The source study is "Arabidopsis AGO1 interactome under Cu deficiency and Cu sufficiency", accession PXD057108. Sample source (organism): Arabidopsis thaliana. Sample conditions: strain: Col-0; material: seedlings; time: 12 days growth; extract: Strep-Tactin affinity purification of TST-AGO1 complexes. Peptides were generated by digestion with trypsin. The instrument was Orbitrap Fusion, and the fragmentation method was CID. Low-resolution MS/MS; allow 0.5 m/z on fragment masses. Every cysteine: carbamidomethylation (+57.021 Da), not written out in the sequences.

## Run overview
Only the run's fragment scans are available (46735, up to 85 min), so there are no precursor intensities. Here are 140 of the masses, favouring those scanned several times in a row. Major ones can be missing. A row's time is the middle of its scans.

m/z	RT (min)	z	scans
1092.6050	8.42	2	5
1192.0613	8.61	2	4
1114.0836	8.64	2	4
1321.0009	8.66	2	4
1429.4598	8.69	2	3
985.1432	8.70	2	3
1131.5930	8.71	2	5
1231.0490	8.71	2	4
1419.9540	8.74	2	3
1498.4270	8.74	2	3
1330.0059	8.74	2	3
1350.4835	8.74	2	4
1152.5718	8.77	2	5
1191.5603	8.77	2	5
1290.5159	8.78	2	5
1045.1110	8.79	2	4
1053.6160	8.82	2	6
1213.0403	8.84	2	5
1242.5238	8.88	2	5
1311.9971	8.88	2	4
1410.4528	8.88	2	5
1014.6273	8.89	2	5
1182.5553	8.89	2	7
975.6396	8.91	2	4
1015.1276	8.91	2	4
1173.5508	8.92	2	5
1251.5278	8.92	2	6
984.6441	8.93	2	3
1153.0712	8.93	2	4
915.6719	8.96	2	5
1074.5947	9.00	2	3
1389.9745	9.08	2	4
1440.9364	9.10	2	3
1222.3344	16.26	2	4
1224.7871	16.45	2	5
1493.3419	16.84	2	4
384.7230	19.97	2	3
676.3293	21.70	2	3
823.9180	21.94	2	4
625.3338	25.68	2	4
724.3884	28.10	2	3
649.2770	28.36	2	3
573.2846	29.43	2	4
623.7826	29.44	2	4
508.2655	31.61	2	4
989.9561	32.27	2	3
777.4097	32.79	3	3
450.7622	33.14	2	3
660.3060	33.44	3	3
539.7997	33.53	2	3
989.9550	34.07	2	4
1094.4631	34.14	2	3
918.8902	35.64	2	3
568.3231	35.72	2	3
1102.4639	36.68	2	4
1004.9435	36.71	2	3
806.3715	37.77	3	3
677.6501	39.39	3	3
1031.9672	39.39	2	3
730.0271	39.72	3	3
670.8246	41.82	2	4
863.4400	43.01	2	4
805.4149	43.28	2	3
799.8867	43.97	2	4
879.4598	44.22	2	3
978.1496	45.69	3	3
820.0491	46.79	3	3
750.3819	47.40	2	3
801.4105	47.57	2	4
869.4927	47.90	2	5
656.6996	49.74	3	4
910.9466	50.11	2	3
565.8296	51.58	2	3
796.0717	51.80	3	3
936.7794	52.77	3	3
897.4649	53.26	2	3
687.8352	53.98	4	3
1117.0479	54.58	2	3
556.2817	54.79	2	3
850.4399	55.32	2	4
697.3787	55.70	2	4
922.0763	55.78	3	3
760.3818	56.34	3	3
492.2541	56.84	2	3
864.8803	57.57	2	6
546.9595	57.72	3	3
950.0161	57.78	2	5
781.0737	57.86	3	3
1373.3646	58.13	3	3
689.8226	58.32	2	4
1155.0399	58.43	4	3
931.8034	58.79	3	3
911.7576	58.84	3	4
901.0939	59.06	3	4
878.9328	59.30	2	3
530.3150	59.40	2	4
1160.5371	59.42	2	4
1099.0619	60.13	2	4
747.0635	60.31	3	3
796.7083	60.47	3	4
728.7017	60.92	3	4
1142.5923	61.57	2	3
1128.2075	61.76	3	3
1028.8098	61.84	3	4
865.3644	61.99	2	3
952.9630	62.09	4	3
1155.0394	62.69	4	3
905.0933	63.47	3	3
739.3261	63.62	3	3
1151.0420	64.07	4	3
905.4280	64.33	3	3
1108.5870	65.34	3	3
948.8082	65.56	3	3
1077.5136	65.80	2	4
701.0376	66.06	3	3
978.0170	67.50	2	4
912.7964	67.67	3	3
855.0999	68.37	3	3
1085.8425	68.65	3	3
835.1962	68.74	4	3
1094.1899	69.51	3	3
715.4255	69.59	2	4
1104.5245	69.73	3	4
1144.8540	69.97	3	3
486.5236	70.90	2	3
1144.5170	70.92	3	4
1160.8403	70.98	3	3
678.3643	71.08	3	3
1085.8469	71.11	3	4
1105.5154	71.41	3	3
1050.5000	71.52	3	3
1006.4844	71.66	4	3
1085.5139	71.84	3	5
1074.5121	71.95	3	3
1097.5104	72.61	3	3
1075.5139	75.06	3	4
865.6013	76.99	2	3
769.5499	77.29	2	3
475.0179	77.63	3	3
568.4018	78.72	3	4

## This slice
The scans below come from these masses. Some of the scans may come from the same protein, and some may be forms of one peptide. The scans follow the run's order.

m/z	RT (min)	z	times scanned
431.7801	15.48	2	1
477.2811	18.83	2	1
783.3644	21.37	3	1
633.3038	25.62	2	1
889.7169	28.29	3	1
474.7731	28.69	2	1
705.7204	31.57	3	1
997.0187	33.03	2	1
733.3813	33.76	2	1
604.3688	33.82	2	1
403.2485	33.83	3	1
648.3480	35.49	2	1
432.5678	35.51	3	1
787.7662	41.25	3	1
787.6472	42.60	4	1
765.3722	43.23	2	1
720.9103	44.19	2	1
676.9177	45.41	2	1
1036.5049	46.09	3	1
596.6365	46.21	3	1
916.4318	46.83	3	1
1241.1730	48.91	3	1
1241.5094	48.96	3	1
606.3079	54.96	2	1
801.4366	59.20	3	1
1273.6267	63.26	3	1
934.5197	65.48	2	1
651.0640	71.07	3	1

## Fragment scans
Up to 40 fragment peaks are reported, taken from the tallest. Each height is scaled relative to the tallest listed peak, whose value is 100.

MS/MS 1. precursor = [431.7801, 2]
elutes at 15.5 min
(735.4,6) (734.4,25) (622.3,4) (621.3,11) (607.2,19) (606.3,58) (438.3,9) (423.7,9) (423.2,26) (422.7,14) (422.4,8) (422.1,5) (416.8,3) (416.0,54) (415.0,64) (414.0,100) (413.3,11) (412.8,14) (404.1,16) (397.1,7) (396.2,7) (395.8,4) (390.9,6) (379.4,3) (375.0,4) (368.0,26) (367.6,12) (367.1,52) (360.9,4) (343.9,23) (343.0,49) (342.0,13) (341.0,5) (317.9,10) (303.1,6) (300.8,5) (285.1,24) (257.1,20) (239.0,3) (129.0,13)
Best hit: KKPAPPPK (confidence 95%)
From: Chlorophyll a-b binding protein CP29.3, chloroplastic (LHCB4.3, Q9S7W1)
Assigned peaks: y3 341.0; y4 438.3; y6 606.3; y7 734.4; b2 257.1; y1-18 129.0; b2-18 239.0; precursor-18^2 422.7; y6 isotope 607.2; y7 isotope 735.4

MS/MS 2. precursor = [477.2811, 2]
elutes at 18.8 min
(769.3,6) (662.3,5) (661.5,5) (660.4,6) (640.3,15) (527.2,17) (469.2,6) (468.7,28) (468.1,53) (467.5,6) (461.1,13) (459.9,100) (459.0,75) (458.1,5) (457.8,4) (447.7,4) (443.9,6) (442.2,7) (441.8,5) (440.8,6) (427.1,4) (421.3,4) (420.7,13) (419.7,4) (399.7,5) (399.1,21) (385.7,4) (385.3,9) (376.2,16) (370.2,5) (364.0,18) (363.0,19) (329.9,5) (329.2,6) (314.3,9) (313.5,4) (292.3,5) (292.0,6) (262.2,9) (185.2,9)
Best hit: LAEIKHSR (confidence 99%)
From: Chlorophyll a-b binding protein CP29.3, chloroplastic (LHCB4.3, Q9S7W1)
Assigned peaks: y2 262.2; y3 399.1; y4 527.2; y5 640.3; y6 769.3; y6^2 385.3; y7^2 420.7; b2 185.2; b3 314.3; b4 427.1; y6-18^2 376.2; precursor-18^2 468.1

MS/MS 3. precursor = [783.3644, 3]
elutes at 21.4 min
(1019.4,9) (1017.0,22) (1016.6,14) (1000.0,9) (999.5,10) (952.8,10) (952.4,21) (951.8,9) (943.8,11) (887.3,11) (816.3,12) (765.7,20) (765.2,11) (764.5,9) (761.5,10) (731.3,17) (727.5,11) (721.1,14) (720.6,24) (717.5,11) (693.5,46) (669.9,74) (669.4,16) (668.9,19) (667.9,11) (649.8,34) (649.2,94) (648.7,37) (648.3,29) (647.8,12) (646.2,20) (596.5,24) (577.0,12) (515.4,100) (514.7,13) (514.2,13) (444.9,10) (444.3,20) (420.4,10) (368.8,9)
Best hit: STKEAEASPSGDTAEPEEKQEK (confidence 60%) / other (confidence 40%)
From: Phosphatidate phosphatase PAH2 (PAH2, Q9FMN2), if the peptide is right
Assigned peaks: y7^2 444.3; y18^2 952.4; b6 646.2; b7 717.5; b15^2 731.3; b19^3 649.2; y8-17 999.5; y8 or y19^2 1016.6

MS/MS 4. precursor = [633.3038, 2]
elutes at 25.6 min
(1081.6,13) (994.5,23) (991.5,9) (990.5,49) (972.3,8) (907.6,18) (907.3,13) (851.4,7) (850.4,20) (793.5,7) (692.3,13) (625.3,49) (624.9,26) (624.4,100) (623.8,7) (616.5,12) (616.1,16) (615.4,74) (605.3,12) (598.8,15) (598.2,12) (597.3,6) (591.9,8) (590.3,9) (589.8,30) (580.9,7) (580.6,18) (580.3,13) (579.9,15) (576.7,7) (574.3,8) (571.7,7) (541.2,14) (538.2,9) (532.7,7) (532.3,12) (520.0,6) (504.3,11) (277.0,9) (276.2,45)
Best hit: SPSSGGTSTLDTR (confidence 99%)
From: Polyadenylate-binding protein-interacting protein 7 (CID7, O64843)
Assigned peaks: y2 276.2; y4 504.3; y5 605.3; y6 692.3; y7 793.5; y8 850.4; y9 907.3; y10 994.5; y11 1081.6; y11^2 541.2; y12^2 589.8; b7 574.3; b11 990.5; y11-18^2 532.3; b11-18 972.3; precursor-18^2 624.4; y8 isotope 851.4; b11 isotope 991.5

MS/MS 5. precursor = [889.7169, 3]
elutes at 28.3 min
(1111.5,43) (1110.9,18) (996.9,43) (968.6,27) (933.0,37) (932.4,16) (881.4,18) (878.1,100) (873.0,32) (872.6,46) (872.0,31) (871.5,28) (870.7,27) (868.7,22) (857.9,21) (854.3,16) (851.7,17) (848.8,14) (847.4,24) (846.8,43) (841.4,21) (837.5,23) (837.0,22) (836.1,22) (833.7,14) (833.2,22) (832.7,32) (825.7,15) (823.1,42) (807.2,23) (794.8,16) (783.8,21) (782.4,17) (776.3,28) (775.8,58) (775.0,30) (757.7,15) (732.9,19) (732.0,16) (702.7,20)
Best hit: GADDSNDGATAQNNEAENKEMSVNGK selected as M+1 (confidence 50%) / GADDSNDGATAQNNEAENKEMSVN[Deamidated]GK (confidence 5%) / other (confidence 45%)
The 1 Da shift has two readings: isotope or deamidation.
From: Pre-mRNA-processing protein 40A (PRP40A, B6EUA9), if the peptide is right
Assigned peaks (best match): y14^2 782.4; y17^2 932.4; y19^2 996.9; y21^2 1110.9; y15^2 or y24^3 846.8

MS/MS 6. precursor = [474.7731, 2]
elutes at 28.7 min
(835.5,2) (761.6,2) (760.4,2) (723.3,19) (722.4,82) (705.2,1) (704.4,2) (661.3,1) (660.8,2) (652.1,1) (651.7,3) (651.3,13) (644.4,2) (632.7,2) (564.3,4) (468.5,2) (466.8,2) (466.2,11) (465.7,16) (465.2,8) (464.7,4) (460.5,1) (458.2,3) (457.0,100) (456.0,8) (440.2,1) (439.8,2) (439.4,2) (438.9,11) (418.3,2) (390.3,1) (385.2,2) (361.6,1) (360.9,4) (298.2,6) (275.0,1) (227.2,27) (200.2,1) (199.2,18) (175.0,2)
Best hit: LLASSSSVGK (confidence 99%)
From: Polyadenylate-binding protein-interacting protein 7 (CID7, O64843)
Assigned peaks: y4 390.3; y6 564.3; y7 651.3; y8 722.4; y9^2 418.3; b2 227.2; b3 298.2; b4 385.2; y8-18 704.4; a2 199.2; precursor-18^2 465.7; y8-18 isotope 705.2; y8 isotope 723.3

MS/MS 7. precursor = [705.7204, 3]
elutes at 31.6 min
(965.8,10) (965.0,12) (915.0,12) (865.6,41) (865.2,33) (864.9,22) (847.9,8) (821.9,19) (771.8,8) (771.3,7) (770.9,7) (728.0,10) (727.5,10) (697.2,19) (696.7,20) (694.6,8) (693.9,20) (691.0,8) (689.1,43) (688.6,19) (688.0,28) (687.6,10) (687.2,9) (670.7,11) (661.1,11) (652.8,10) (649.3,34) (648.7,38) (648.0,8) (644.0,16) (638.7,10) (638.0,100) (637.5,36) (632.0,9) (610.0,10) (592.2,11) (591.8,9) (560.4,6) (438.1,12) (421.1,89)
Best hit: VSTVSTSPIDGQKPGTSGLRK (confidence 90%)
From: Probable phosphoglucomutase, cytoplasmic 1 (At1g23190, O49299)
Assigned peaks: y5 560.4; y14^2 727.5; y15^2 771.3; y17^2 865.2; y19^2 965.0; y19^3 644.0; b17^2 or y16^2 821.9

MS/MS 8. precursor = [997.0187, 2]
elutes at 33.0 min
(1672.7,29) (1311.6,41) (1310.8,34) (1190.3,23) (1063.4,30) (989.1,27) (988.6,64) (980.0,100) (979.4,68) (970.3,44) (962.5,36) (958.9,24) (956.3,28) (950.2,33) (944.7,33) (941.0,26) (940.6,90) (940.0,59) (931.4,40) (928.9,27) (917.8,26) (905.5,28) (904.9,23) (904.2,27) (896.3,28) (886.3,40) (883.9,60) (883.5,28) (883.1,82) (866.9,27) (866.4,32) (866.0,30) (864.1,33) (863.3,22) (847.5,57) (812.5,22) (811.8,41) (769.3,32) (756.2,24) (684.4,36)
Best hit: ITGVSNSGGSQHLATLTGHR (confidence 90%)
From: Protein transport protein SEC13 homolog A (SEC13A, Q9SRI1)
Assigned peaks: y6 684.4; y16^2 811.8; y19^2 940.6; b9-17 756.2

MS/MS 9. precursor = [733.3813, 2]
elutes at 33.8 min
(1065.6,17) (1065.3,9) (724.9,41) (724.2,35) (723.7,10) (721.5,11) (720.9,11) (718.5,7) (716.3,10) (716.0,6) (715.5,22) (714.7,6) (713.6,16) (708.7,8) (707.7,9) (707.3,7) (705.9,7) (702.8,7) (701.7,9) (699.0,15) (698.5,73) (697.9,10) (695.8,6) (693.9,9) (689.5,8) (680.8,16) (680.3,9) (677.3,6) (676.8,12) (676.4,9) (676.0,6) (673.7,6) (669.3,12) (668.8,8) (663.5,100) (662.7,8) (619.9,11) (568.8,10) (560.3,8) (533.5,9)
Best hit: LTDAPNYESLKSK (confidence 90%)
From: Acetyl-coenzyme A carboxylase carboxyl transferase subunit alpha, chloroplastic (CAC3, Q9LD43)
Assigned peaks: y9 1065.6; y9^2 533.5; y10^2 568.8; y12^2 676.8; precursor-18^2 724.2

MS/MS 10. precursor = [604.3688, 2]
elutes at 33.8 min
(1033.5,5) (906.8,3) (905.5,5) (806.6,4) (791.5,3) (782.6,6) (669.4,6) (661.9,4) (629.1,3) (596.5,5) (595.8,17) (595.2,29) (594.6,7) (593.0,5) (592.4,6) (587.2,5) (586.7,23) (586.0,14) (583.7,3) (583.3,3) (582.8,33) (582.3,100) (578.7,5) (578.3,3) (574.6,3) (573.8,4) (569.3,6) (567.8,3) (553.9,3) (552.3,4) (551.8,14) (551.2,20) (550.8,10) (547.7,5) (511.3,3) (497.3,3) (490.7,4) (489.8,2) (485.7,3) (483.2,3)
Best hit: TPARLPVAVQR (confidence 99%)
From: Polyadenylate-binding protein-interacting protein 7 (CID7, O64843)
Assigned peaks: y6 669.4; y7 782.6; b8 806.6; b9 905.5; b10 1033.5; precursor-18^2 595.2

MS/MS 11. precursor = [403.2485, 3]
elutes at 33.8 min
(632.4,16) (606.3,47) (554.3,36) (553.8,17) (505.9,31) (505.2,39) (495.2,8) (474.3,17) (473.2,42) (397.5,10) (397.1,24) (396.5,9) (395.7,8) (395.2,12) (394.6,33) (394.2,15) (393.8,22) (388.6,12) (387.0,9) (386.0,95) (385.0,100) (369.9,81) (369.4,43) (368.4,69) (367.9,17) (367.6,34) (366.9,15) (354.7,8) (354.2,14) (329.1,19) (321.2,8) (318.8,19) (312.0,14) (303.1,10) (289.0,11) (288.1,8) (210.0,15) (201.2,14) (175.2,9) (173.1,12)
Best hit: TPARLPVAVQR (confidence 99%)
From: Polyadenylate-binding protein-interacting protein 7 (CID7, O64843)
Assigned peaks: y1 175.2; y2 303.1; y4 473.2; y9^2 505.2; y10^2 554.3; y10^3 369.9; b6^2 318.8; b7^2 368.4; precursor-18^3 397.5; y4 isotope 474.3

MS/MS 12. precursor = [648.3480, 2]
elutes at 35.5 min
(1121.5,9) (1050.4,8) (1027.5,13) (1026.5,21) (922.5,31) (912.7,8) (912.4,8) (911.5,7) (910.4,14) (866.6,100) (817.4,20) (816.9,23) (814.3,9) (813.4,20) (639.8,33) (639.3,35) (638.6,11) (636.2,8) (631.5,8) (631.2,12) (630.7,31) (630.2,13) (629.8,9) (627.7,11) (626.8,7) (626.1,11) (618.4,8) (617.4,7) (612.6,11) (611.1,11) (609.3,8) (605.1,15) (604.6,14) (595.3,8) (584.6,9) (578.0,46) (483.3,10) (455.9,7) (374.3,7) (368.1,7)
Best hit: LRNVYFEQAR (confidence 99%)
From: Polyadenylate-binding protein-interacting protein 7 (CID7, O64843)
Assigned peaks: y3 374.3; y6 813.4; y7 912.4; y8 1026.5; b4 483.3; b7 922.5; b8 1050.4; b9 1121.5; a5 618.4; precursor-18^2 639.3; y6 isotope 814.3; y8 isotope 1027.5

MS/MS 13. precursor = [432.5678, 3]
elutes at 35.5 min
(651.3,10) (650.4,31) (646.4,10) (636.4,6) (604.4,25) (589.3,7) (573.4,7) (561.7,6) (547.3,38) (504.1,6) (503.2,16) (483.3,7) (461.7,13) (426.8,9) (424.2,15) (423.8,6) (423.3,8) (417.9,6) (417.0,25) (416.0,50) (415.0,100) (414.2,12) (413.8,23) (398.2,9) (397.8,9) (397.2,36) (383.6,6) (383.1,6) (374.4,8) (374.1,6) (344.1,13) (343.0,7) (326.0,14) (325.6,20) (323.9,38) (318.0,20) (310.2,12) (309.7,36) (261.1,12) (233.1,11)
Best hit: LRNVYFEQAR (confidence 99%)
From: Polyadenylate-binding protein-interacting protein 7 (CID7, O64843)
Assigned peaks: y3 374.4; y4 503.2; y5 650.4; y5^2 325.6; b4 483.3; b5 646.4; b5^2 323.9; b6^2 397.2; b7^2 461.7; precursor-18^3 426.8; y4 isotope 504.1; y5 isotope 651.3

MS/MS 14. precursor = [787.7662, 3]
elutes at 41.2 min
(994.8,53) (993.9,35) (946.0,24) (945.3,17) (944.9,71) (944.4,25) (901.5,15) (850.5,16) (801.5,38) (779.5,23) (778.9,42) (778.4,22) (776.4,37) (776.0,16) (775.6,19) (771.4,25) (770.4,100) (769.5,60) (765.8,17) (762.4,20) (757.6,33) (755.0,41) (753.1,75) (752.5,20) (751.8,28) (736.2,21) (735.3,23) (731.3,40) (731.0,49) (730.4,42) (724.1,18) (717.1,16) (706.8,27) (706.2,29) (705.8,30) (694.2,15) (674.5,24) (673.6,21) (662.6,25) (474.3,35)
Best hit: VFKVSTVSTSPIDGQKPGTSGLR (confidence 60%) / other (confidence 40%)
From: Probable phosphoglucomutase, cytoplasmic 1 (At1g23190, O49299), if the peptide is right
Assigned peaks: y15^2 757.6; y17^2 850.5; y19^2 944.9; y20^2 993.9; y21^3 705.8; y22^3 755.0; b4 474.3

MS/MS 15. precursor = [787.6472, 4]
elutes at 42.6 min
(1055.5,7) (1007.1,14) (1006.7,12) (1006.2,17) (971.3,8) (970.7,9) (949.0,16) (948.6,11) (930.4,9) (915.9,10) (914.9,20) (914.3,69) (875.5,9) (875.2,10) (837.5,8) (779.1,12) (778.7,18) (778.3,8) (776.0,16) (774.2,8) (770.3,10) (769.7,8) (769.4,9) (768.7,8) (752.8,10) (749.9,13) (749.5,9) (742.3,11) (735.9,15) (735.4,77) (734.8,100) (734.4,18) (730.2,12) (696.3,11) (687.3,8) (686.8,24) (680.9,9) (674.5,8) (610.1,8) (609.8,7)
Best hit: no confident match

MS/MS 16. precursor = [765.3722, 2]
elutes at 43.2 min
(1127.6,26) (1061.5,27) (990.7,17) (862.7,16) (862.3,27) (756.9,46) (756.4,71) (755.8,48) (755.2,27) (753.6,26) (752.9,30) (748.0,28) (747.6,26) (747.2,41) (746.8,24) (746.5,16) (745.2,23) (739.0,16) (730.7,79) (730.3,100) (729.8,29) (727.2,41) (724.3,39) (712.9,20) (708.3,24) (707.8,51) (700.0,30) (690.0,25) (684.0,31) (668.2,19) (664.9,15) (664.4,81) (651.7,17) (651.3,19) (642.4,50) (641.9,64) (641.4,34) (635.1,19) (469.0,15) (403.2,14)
Best hit: DSHEAQVQFALER (confidence 99%)
From: Probable methyltransferase PMT2 (At1g26850, B9DFI7)
Assigned peaks: y7 862.3; y8 990.7; y9 1061.5; y11^2 664.4; y12^2 707.8; b4 469.0; b6 668.2; y6-17 746.5; b6-17 651.3; precursor-18^2 756.4

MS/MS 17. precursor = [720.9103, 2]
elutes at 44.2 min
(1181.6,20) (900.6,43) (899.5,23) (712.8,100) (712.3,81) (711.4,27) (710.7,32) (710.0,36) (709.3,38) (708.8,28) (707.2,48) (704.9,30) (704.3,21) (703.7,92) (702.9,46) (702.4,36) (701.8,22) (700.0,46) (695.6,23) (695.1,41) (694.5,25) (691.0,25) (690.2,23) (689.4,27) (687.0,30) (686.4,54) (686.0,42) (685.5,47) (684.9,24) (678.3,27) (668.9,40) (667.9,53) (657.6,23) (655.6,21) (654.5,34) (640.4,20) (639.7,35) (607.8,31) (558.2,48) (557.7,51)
Best hit: YYSKDAVQIIIK (confidence 90%)
From: Probable phosphoglucomutase, cytoplasmic 1 (At1g23190, O49299)
Assigned peaks: y8 899.5; y11^2 639.7; b10 1181.6; precursor-18^2 712.3

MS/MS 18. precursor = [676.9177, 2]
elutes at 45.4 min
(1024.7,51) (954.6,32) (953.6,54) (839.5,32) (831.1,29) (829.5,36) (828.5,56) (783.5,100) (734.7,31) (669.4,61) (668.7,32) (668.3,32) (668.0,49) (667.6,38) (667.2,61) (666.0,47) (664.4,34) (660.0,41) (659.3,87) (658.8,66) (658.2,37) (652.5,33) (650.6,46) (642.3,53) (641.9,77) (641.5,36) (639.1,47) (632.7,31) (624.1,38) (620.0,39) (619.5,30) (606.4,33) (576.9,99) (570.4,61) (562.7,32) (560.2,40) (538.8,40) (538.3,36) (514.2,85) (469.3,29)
Best hit: SLKAGIVGLPNVGK (confidence 90%)
From: Obg-like ATPase 1 (ENGD-2, F4I3J0)
Assigned peaks: y5 514.2; y8 783.5; y10 953.6; y11 1024.7; y12^2 576.9; b6 570.4; b7 669.4; b9 839.5; y10 isotope 954.6

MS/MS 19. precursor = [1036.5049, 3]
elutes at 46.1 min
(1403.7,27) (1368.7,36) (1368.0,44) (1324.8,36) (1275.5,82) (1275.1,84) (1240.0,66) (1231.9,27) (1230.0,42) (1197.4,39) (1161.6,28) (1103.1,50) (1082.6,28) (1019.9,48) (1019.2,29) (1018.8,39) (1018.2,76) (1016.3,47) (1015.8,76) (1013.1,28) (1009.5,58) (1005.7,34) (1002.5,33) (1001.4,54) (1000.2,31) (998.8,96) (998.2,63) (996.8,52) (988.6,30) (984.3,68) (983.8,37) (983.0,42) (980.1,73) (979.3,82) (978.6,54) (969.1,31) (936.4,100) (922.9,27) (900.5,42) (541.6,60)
Best hit: SDVASVASADEFEYKDPVDGSISKHQGIR (confidence 90%)
From: Probable phosphoglucomutase, cytoplasmic 1 (At1g23190, O49299)
Assigned peaks: y10 1082.6; y11 1197.4; y16^2 900.5; y19^2 1103.1; y22^2 1240.0; y23^2 1275.1; y24^2 1324.8; y25^2 1368.0; y26^2 1403.7; y26^3 936.4; b28^3 978.6; b12-18 1161.6

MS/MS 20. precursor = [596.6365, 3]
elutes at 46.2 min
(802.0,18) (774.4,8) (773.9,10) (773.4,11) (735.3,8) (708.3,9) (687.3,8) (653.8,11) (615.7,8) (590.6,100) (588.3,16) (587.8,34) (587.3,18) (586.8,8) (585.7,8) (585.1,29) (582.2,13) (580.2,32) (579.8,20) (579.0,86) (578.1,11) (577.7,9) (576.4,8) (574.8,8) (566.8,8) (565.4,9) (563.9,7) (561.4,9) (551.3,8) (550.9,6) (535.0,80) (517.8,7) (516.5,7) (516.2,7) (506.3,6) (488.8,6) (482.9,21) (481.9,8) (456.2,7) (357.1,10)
Best hit: QIMNAEQLLGNDRER selected as M+1 (confidence 40%) / PLQDPDSASAAFAQTIR (confidence 25%) / other (confidence 35%)
Another sequence also explains some of the peaks.
From: Polyadenylate-binding protein-interacting protein 7 (CID7, O64843), if the peptide is right
Assigned peaks (best match): y9^2 550.9; y10^2 615.7; y12^2 708.3; y13^2 773.4; b6 687.3; precursor-18^3 590.6

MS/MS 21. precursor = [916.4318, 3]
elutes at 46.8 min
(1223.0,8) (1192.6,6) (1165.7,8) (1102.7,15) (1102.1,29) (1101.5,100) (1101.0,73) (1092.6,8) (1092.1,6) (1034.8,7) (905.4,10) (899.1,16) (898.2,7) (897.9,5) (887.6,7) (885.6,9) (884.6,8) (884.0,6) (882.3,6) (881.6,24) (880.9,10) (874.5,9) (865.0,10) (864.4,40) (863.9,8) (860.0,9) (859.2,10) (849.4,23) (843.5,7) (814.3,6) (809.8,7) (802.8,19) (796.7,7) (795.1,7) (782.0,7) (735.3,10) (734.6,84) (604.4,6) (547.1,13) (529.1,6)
Best hit: SDTGGEPPEFGAAADGDADRNMILGKR (confidence 60%) / other (confidence 40%)
From: Probable phosphoglucomutase, cytoplasmic 1 (At1g23190, O49299), if the peptide is right
Assigned peaks: y21^2 1101.5; y21^3 734.6; y22^2 1165.7; y25^3 849.4; y26^3 887.6; b6 547.1; b19^2 880.9; y21-18^2 1092.1; b25^2 or y24^2 1223.0

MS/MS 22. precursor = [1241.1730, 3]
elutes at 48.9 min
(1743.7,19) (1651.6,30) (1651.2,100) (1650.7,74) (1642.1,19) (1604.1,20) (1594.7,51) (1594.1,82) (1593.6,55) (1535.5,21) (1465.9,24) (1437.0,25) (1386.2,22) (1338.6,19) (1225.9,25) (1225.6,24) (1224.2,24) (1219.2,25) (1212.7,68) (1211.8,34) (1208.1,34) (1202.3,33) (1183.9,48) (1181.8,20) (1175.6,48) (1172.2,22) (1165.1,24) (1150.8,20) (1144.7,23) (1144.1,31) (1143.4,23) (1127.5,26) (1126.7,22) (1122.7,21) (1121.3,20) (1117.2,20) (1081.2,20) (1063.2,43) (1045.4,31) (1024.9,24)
Best hit: ELAAEESDGSVKEDDDDDEDSSESGKSEMVNPSFA selected as M+1 (confidence 55%) / other (confidence 45%)
From: Acetyl-coenzyme A carboxylase carboxyl transferase subunit alpha, chloroplastic (CAC3, Q9LD43), if the peptide is right
Assigned peaks: y30^2 1604.1; b21^2 1126.7; b30^2 1594.1; b30^3 1063.2; b31^2 1650.7; b23-18^2 1225.6

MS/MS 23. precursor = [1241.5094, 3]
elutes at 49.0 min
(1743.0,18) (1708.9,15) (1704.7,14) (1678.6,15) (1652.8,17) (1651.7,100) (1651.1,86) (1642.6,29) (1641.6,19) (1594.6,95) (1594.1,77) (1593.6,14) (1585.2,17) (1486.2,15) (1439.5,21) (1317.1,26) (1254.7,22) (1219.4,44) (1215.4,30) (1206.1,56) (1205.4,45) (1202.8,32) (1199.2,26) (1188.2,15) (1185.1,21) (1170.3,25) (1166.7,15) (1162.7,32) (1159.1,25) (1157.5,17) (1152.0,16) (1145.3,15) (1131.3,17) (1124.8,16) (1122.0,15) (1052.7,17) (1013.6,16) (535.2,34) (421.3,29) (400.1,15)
Best hit: ELAAEESDGSVKEDDDDDEDSSESGKSEMVNPSFA selected as M+2 (confidence 55%) / other (confidence 45%)
From: Acetyl-coenzyme A carboxylase carboxyl transferase subunit alpha, chloroplastic (CAC3, Q9LD43), if the peptide is right
Assigned peaks: y4 421.3; y5 535.2; y11 1166.7; y21^2 1131.3; y24^2 1317.1; b22^2 1170.3; b30^2 1594.1; b31^2 1651.1; b33^2 1743.0; y21-18^2 1122.0; b31-18^2 1641.6

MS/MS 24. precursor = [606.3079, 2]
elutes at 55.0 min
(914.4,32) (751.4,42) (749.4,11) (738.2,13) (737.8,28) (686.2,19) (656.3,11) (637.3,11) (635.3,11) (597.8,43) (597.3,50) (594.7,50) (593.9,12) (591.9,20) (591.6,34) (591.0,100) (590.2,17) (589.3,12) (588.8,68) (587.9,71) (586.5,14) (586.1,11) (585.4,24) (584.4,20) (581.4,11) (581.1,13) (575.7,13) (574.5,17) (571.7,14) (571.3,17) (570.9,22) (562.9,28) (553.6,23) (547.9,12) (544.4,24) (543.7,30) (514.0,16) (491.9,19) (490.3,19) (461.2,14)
Best hit: SPLYNFISDR (confidence 99%)
From: Carbon catabolite repressor protein 4 homolog 6 (CCR4-6, Q8VYU4)
Assigned peaks: y4 490.3; y5 637.3; y6 751.4; y7 914.4; y9^2 562.9; b4 461.2; precursor-18^2 597.3

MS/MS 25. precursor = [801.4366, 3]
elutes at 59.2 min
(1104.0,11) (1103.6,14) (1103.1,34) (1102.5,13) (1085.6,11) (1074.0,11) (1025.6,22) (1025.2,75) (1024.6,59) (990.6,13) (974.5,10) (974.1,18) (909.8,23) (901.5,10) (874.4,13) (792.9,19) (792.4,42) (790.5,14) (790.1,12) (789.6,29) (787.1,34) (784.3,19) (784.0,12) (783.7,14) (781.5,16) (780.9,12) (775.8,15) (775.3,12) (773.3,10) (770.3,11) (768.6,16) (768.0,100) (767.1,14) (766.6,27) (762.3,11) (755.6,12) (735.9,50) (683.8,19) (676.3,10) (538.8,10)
Best hit: TPGVTEAYQKIEALEQQIKQK (confidence 90%)
From: Acetyl-coenzyme A carboxylase carboxyl transferase subunit alpha, chloroplastic (CAC3, Q9LD43)
Assigned peaks: y7 901.5; y9 1085.6; y13^2 792.4; y14^2 874.4; y15^2 909.8; y16^2 974.1; y17^2 1024.6; y18^2 1074.0; y19^2 1103.1; y19^3 735.9; y20^3 768.0

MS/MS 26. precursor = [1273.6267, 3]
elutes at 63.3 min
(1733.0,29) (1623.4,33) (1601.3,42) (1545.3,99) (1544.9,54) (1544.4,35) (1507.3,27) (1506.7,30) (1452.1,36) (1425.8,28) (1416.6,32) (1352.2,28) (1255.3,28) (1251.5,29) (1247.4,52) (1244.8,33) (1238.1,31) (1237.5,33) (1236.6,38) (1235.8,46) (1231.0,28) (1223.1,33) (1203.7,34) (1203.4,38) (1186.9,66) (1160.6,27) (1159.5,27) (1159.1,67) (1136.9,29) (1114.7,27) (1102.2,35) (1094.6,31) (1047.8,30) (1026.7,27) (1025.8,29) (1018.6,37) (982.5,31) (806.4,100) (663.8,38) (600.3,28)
Best hit: IFVEELGAQESALLN[Deamidated]CTPKEDFGGGHPDPNLTYAK (confidence 50%) / IFVEELGAQESALLNCTPKEDFGGGHPDPNLTYAK selected as M+1 (confidence 35%) / other (confidence 15%)
The 1 Da shift has two readings: isotope or deamidation.
From: Probable phosphoglucomutase, cytoplasmic 1 (At1g23190, O49299)
Assigned peaks (best match): y7 806.4; y9 1018.6; y25^2 1352.2; y26^2 1416.6; y29^2 1544.9; y30^2 1601.3; b11 1203.4; b22^2 1247.4; y12-18 1251.5; b5-18 600.3; b22-18^2 1238.1; b28^2 or y28-18^2 1507.3

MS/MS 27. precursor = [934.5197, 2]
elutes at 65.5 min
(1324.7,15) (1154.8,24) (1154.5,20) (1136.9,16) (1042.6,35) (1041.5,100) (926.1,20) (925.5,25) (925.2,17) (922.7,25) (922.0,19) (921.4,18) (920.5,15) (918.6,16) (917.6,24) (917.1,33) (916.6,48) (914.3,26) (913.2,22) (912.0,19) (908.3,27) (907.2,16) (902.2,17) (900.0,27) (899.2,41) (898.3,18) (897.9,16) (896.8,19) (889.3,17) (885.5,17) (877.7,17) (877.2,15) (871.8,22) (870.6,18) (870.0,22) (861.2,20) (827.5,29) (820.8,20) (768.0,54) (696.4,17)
Best hit: EGFPLGIIPSLAPASDKR (confidence 90%)
From: Expressed protein (At2g44640, O80503)
Assigned peaks: y10 1041.5; y11 1154.8; y13 1324.7; y15^2 768.0; y17^2 870.0; b8 827.5; b7-18 696.4; precursor-18^2 925.5; y10 isotope 1042.6

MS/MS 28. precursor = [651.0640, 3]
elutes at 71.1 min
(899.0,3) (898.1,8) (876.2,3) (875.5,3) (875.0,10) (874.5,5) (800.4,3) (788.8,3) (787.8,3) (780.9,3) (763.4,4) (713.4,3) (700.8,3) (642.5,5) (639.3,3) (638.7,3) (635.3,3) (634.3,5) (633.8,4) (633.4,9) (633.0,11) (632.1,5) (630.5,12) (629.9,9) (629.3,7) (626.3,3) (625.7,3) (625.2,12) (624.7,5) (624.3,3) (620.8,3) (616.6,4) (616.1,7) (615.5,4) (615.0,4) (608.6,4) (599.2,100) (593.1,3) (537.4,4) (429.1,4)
Best hit: GVPAVIGVLGTIKLPYPTR (confidence 90%)
From: Probable methyltransferase PMT2 (At1g26850, B9DFI7)
Assigned peaks: y5 633.4; y7 874.5; y11^2 629.9; y17^2 898.1; y17^3 599.2; b6 537.4

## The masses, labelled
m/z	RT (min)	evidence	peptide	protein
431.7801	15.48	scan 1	KKPAPPPK	LHCB4.3
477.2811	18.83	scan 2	LAEIKHSR	LHCB4.3
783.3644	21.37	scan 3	STKEAEASPSGDTAEPEEKQEK (uncertain)	PAH2, if the peptide is right
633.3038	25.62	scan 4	SPSSGGTSTLDTR	CID7
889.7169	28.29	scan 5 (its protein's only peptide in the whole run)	GADDSNDGATAQNNEAENKEMSVNGK selected as M+1 (uncertain)	PRP40A, if the peptide is right (rests on one peptide)
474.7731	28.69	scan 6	LLASSSSVGK	CID7
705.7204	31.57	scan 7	VSTVSTSPIDGQKPGTSGLRK	At1g23190
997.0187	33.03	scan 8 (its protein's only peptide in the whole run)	ITGVSNSGGSQHLATLTGHR	SEC13A (rests on one peptide)
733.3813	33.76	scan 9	LTDAPNYESLKSK	CAC3
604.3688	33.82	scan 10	TPARLPVAVQR	CID7
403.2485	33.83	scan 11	TPARLPVAVQR	CID7
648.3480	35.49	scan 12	LRNVYFEQAR	CID7
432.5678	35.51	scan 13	LRNVYFEQAR	CID7
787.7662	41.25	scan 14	VFKVSTVSTSPIDGQKPGTSGLR (uncertain)	At1g23190, if the peptide is right
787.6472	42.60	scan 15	no label	-
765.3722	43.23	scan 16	DSHEAQVQFALER	At1g26850
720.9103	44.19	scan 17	YYSKDAVQIIIK	At1g23190
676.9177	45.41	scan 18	SLKAGIVGLPNVGK	ENGD-2
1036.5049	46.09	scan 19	SDVASVASADEFEYKDPVDGSISKHQGIR	At1g23190
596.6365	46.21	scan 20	QIMNAEQLLGNDRER selected as M+1 (only a guess)	CID7, if the peptide is right
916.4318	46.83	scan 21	SDTGGEPPEFGAAADGDADRNMILGKR (uncertain)	At1g23190, if the peptide is right
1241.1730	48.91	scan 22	ELAAEESDGSVKEDDDDDEDSSESGKSEMVNPSFA selected as M+1 (uncertain)	CAC3, if the peptide is right
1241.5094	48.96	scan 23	ELAAEESDGSVKEDDDDDEDSSESGKSEMVNPSFA selected as M+2 (uncertain)	CAC3, if the peptide is right
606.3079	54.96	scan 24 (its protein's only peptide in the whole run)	SPLYNFISDR	CCR4-6 (rests on one peptide)
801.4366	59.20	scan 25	TPGVTEAYQKIEALEQQIKQK	CAC3
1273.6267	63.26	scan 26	IFVEELGAQESALLN[Deamidated]CTPKEDFGGGHPDPNLTYAK (uncertain)	At1g23190
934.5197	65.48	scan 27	EGFPLGIIPSLAPASDKR	Expressed protein (O80503)
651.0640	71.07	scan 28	GVPAVIGVLGTIKLPYPTR	At1g26850

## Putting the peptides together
- Scans 1 and 2: 2 peptides of Chlorophyll a-b binding protein CP29.3, chloroplastic (LHCB4.3, Q9S7W1). These scans cover residues 38-45 and 240-247 of its 276 residues.
- Scans 4, 6, 10, 11, 12 and 13: 4 peptides of Polyadenylate-binding protein-interacting protein 7 (CID7, O64843). These scans cover residues 36-58, 421-430 and 534-544 of its 567 residues. Scan 20 may belong here too.
- Scans 7, 17, 19 and 26: 4 peptides of Probable phosphoglucomutase, cytoplasmic 1 (At1g23190, O49299). These scans cover residues 5-25, 65-76, 240-274 and 484-512 of its 583 residues. Scans 14 and 21 may belong here too.
- Scans 9 and 25: 2 peptides of Acetyl-coenzyme A carboxylase carboxyl transferase subunit alpha, chloroplastic (CAC3, Q9LD43). These scans cover residues 527-539 and 689-709 of its 769 residues. Scans 22 and 23 may belong here too.
- Scans 16 and 28: 2 peptides of Probable methyltransferase PMT2 (At1g26850, B9DFI7). These scans cover residues 239-270 of its 616 residues.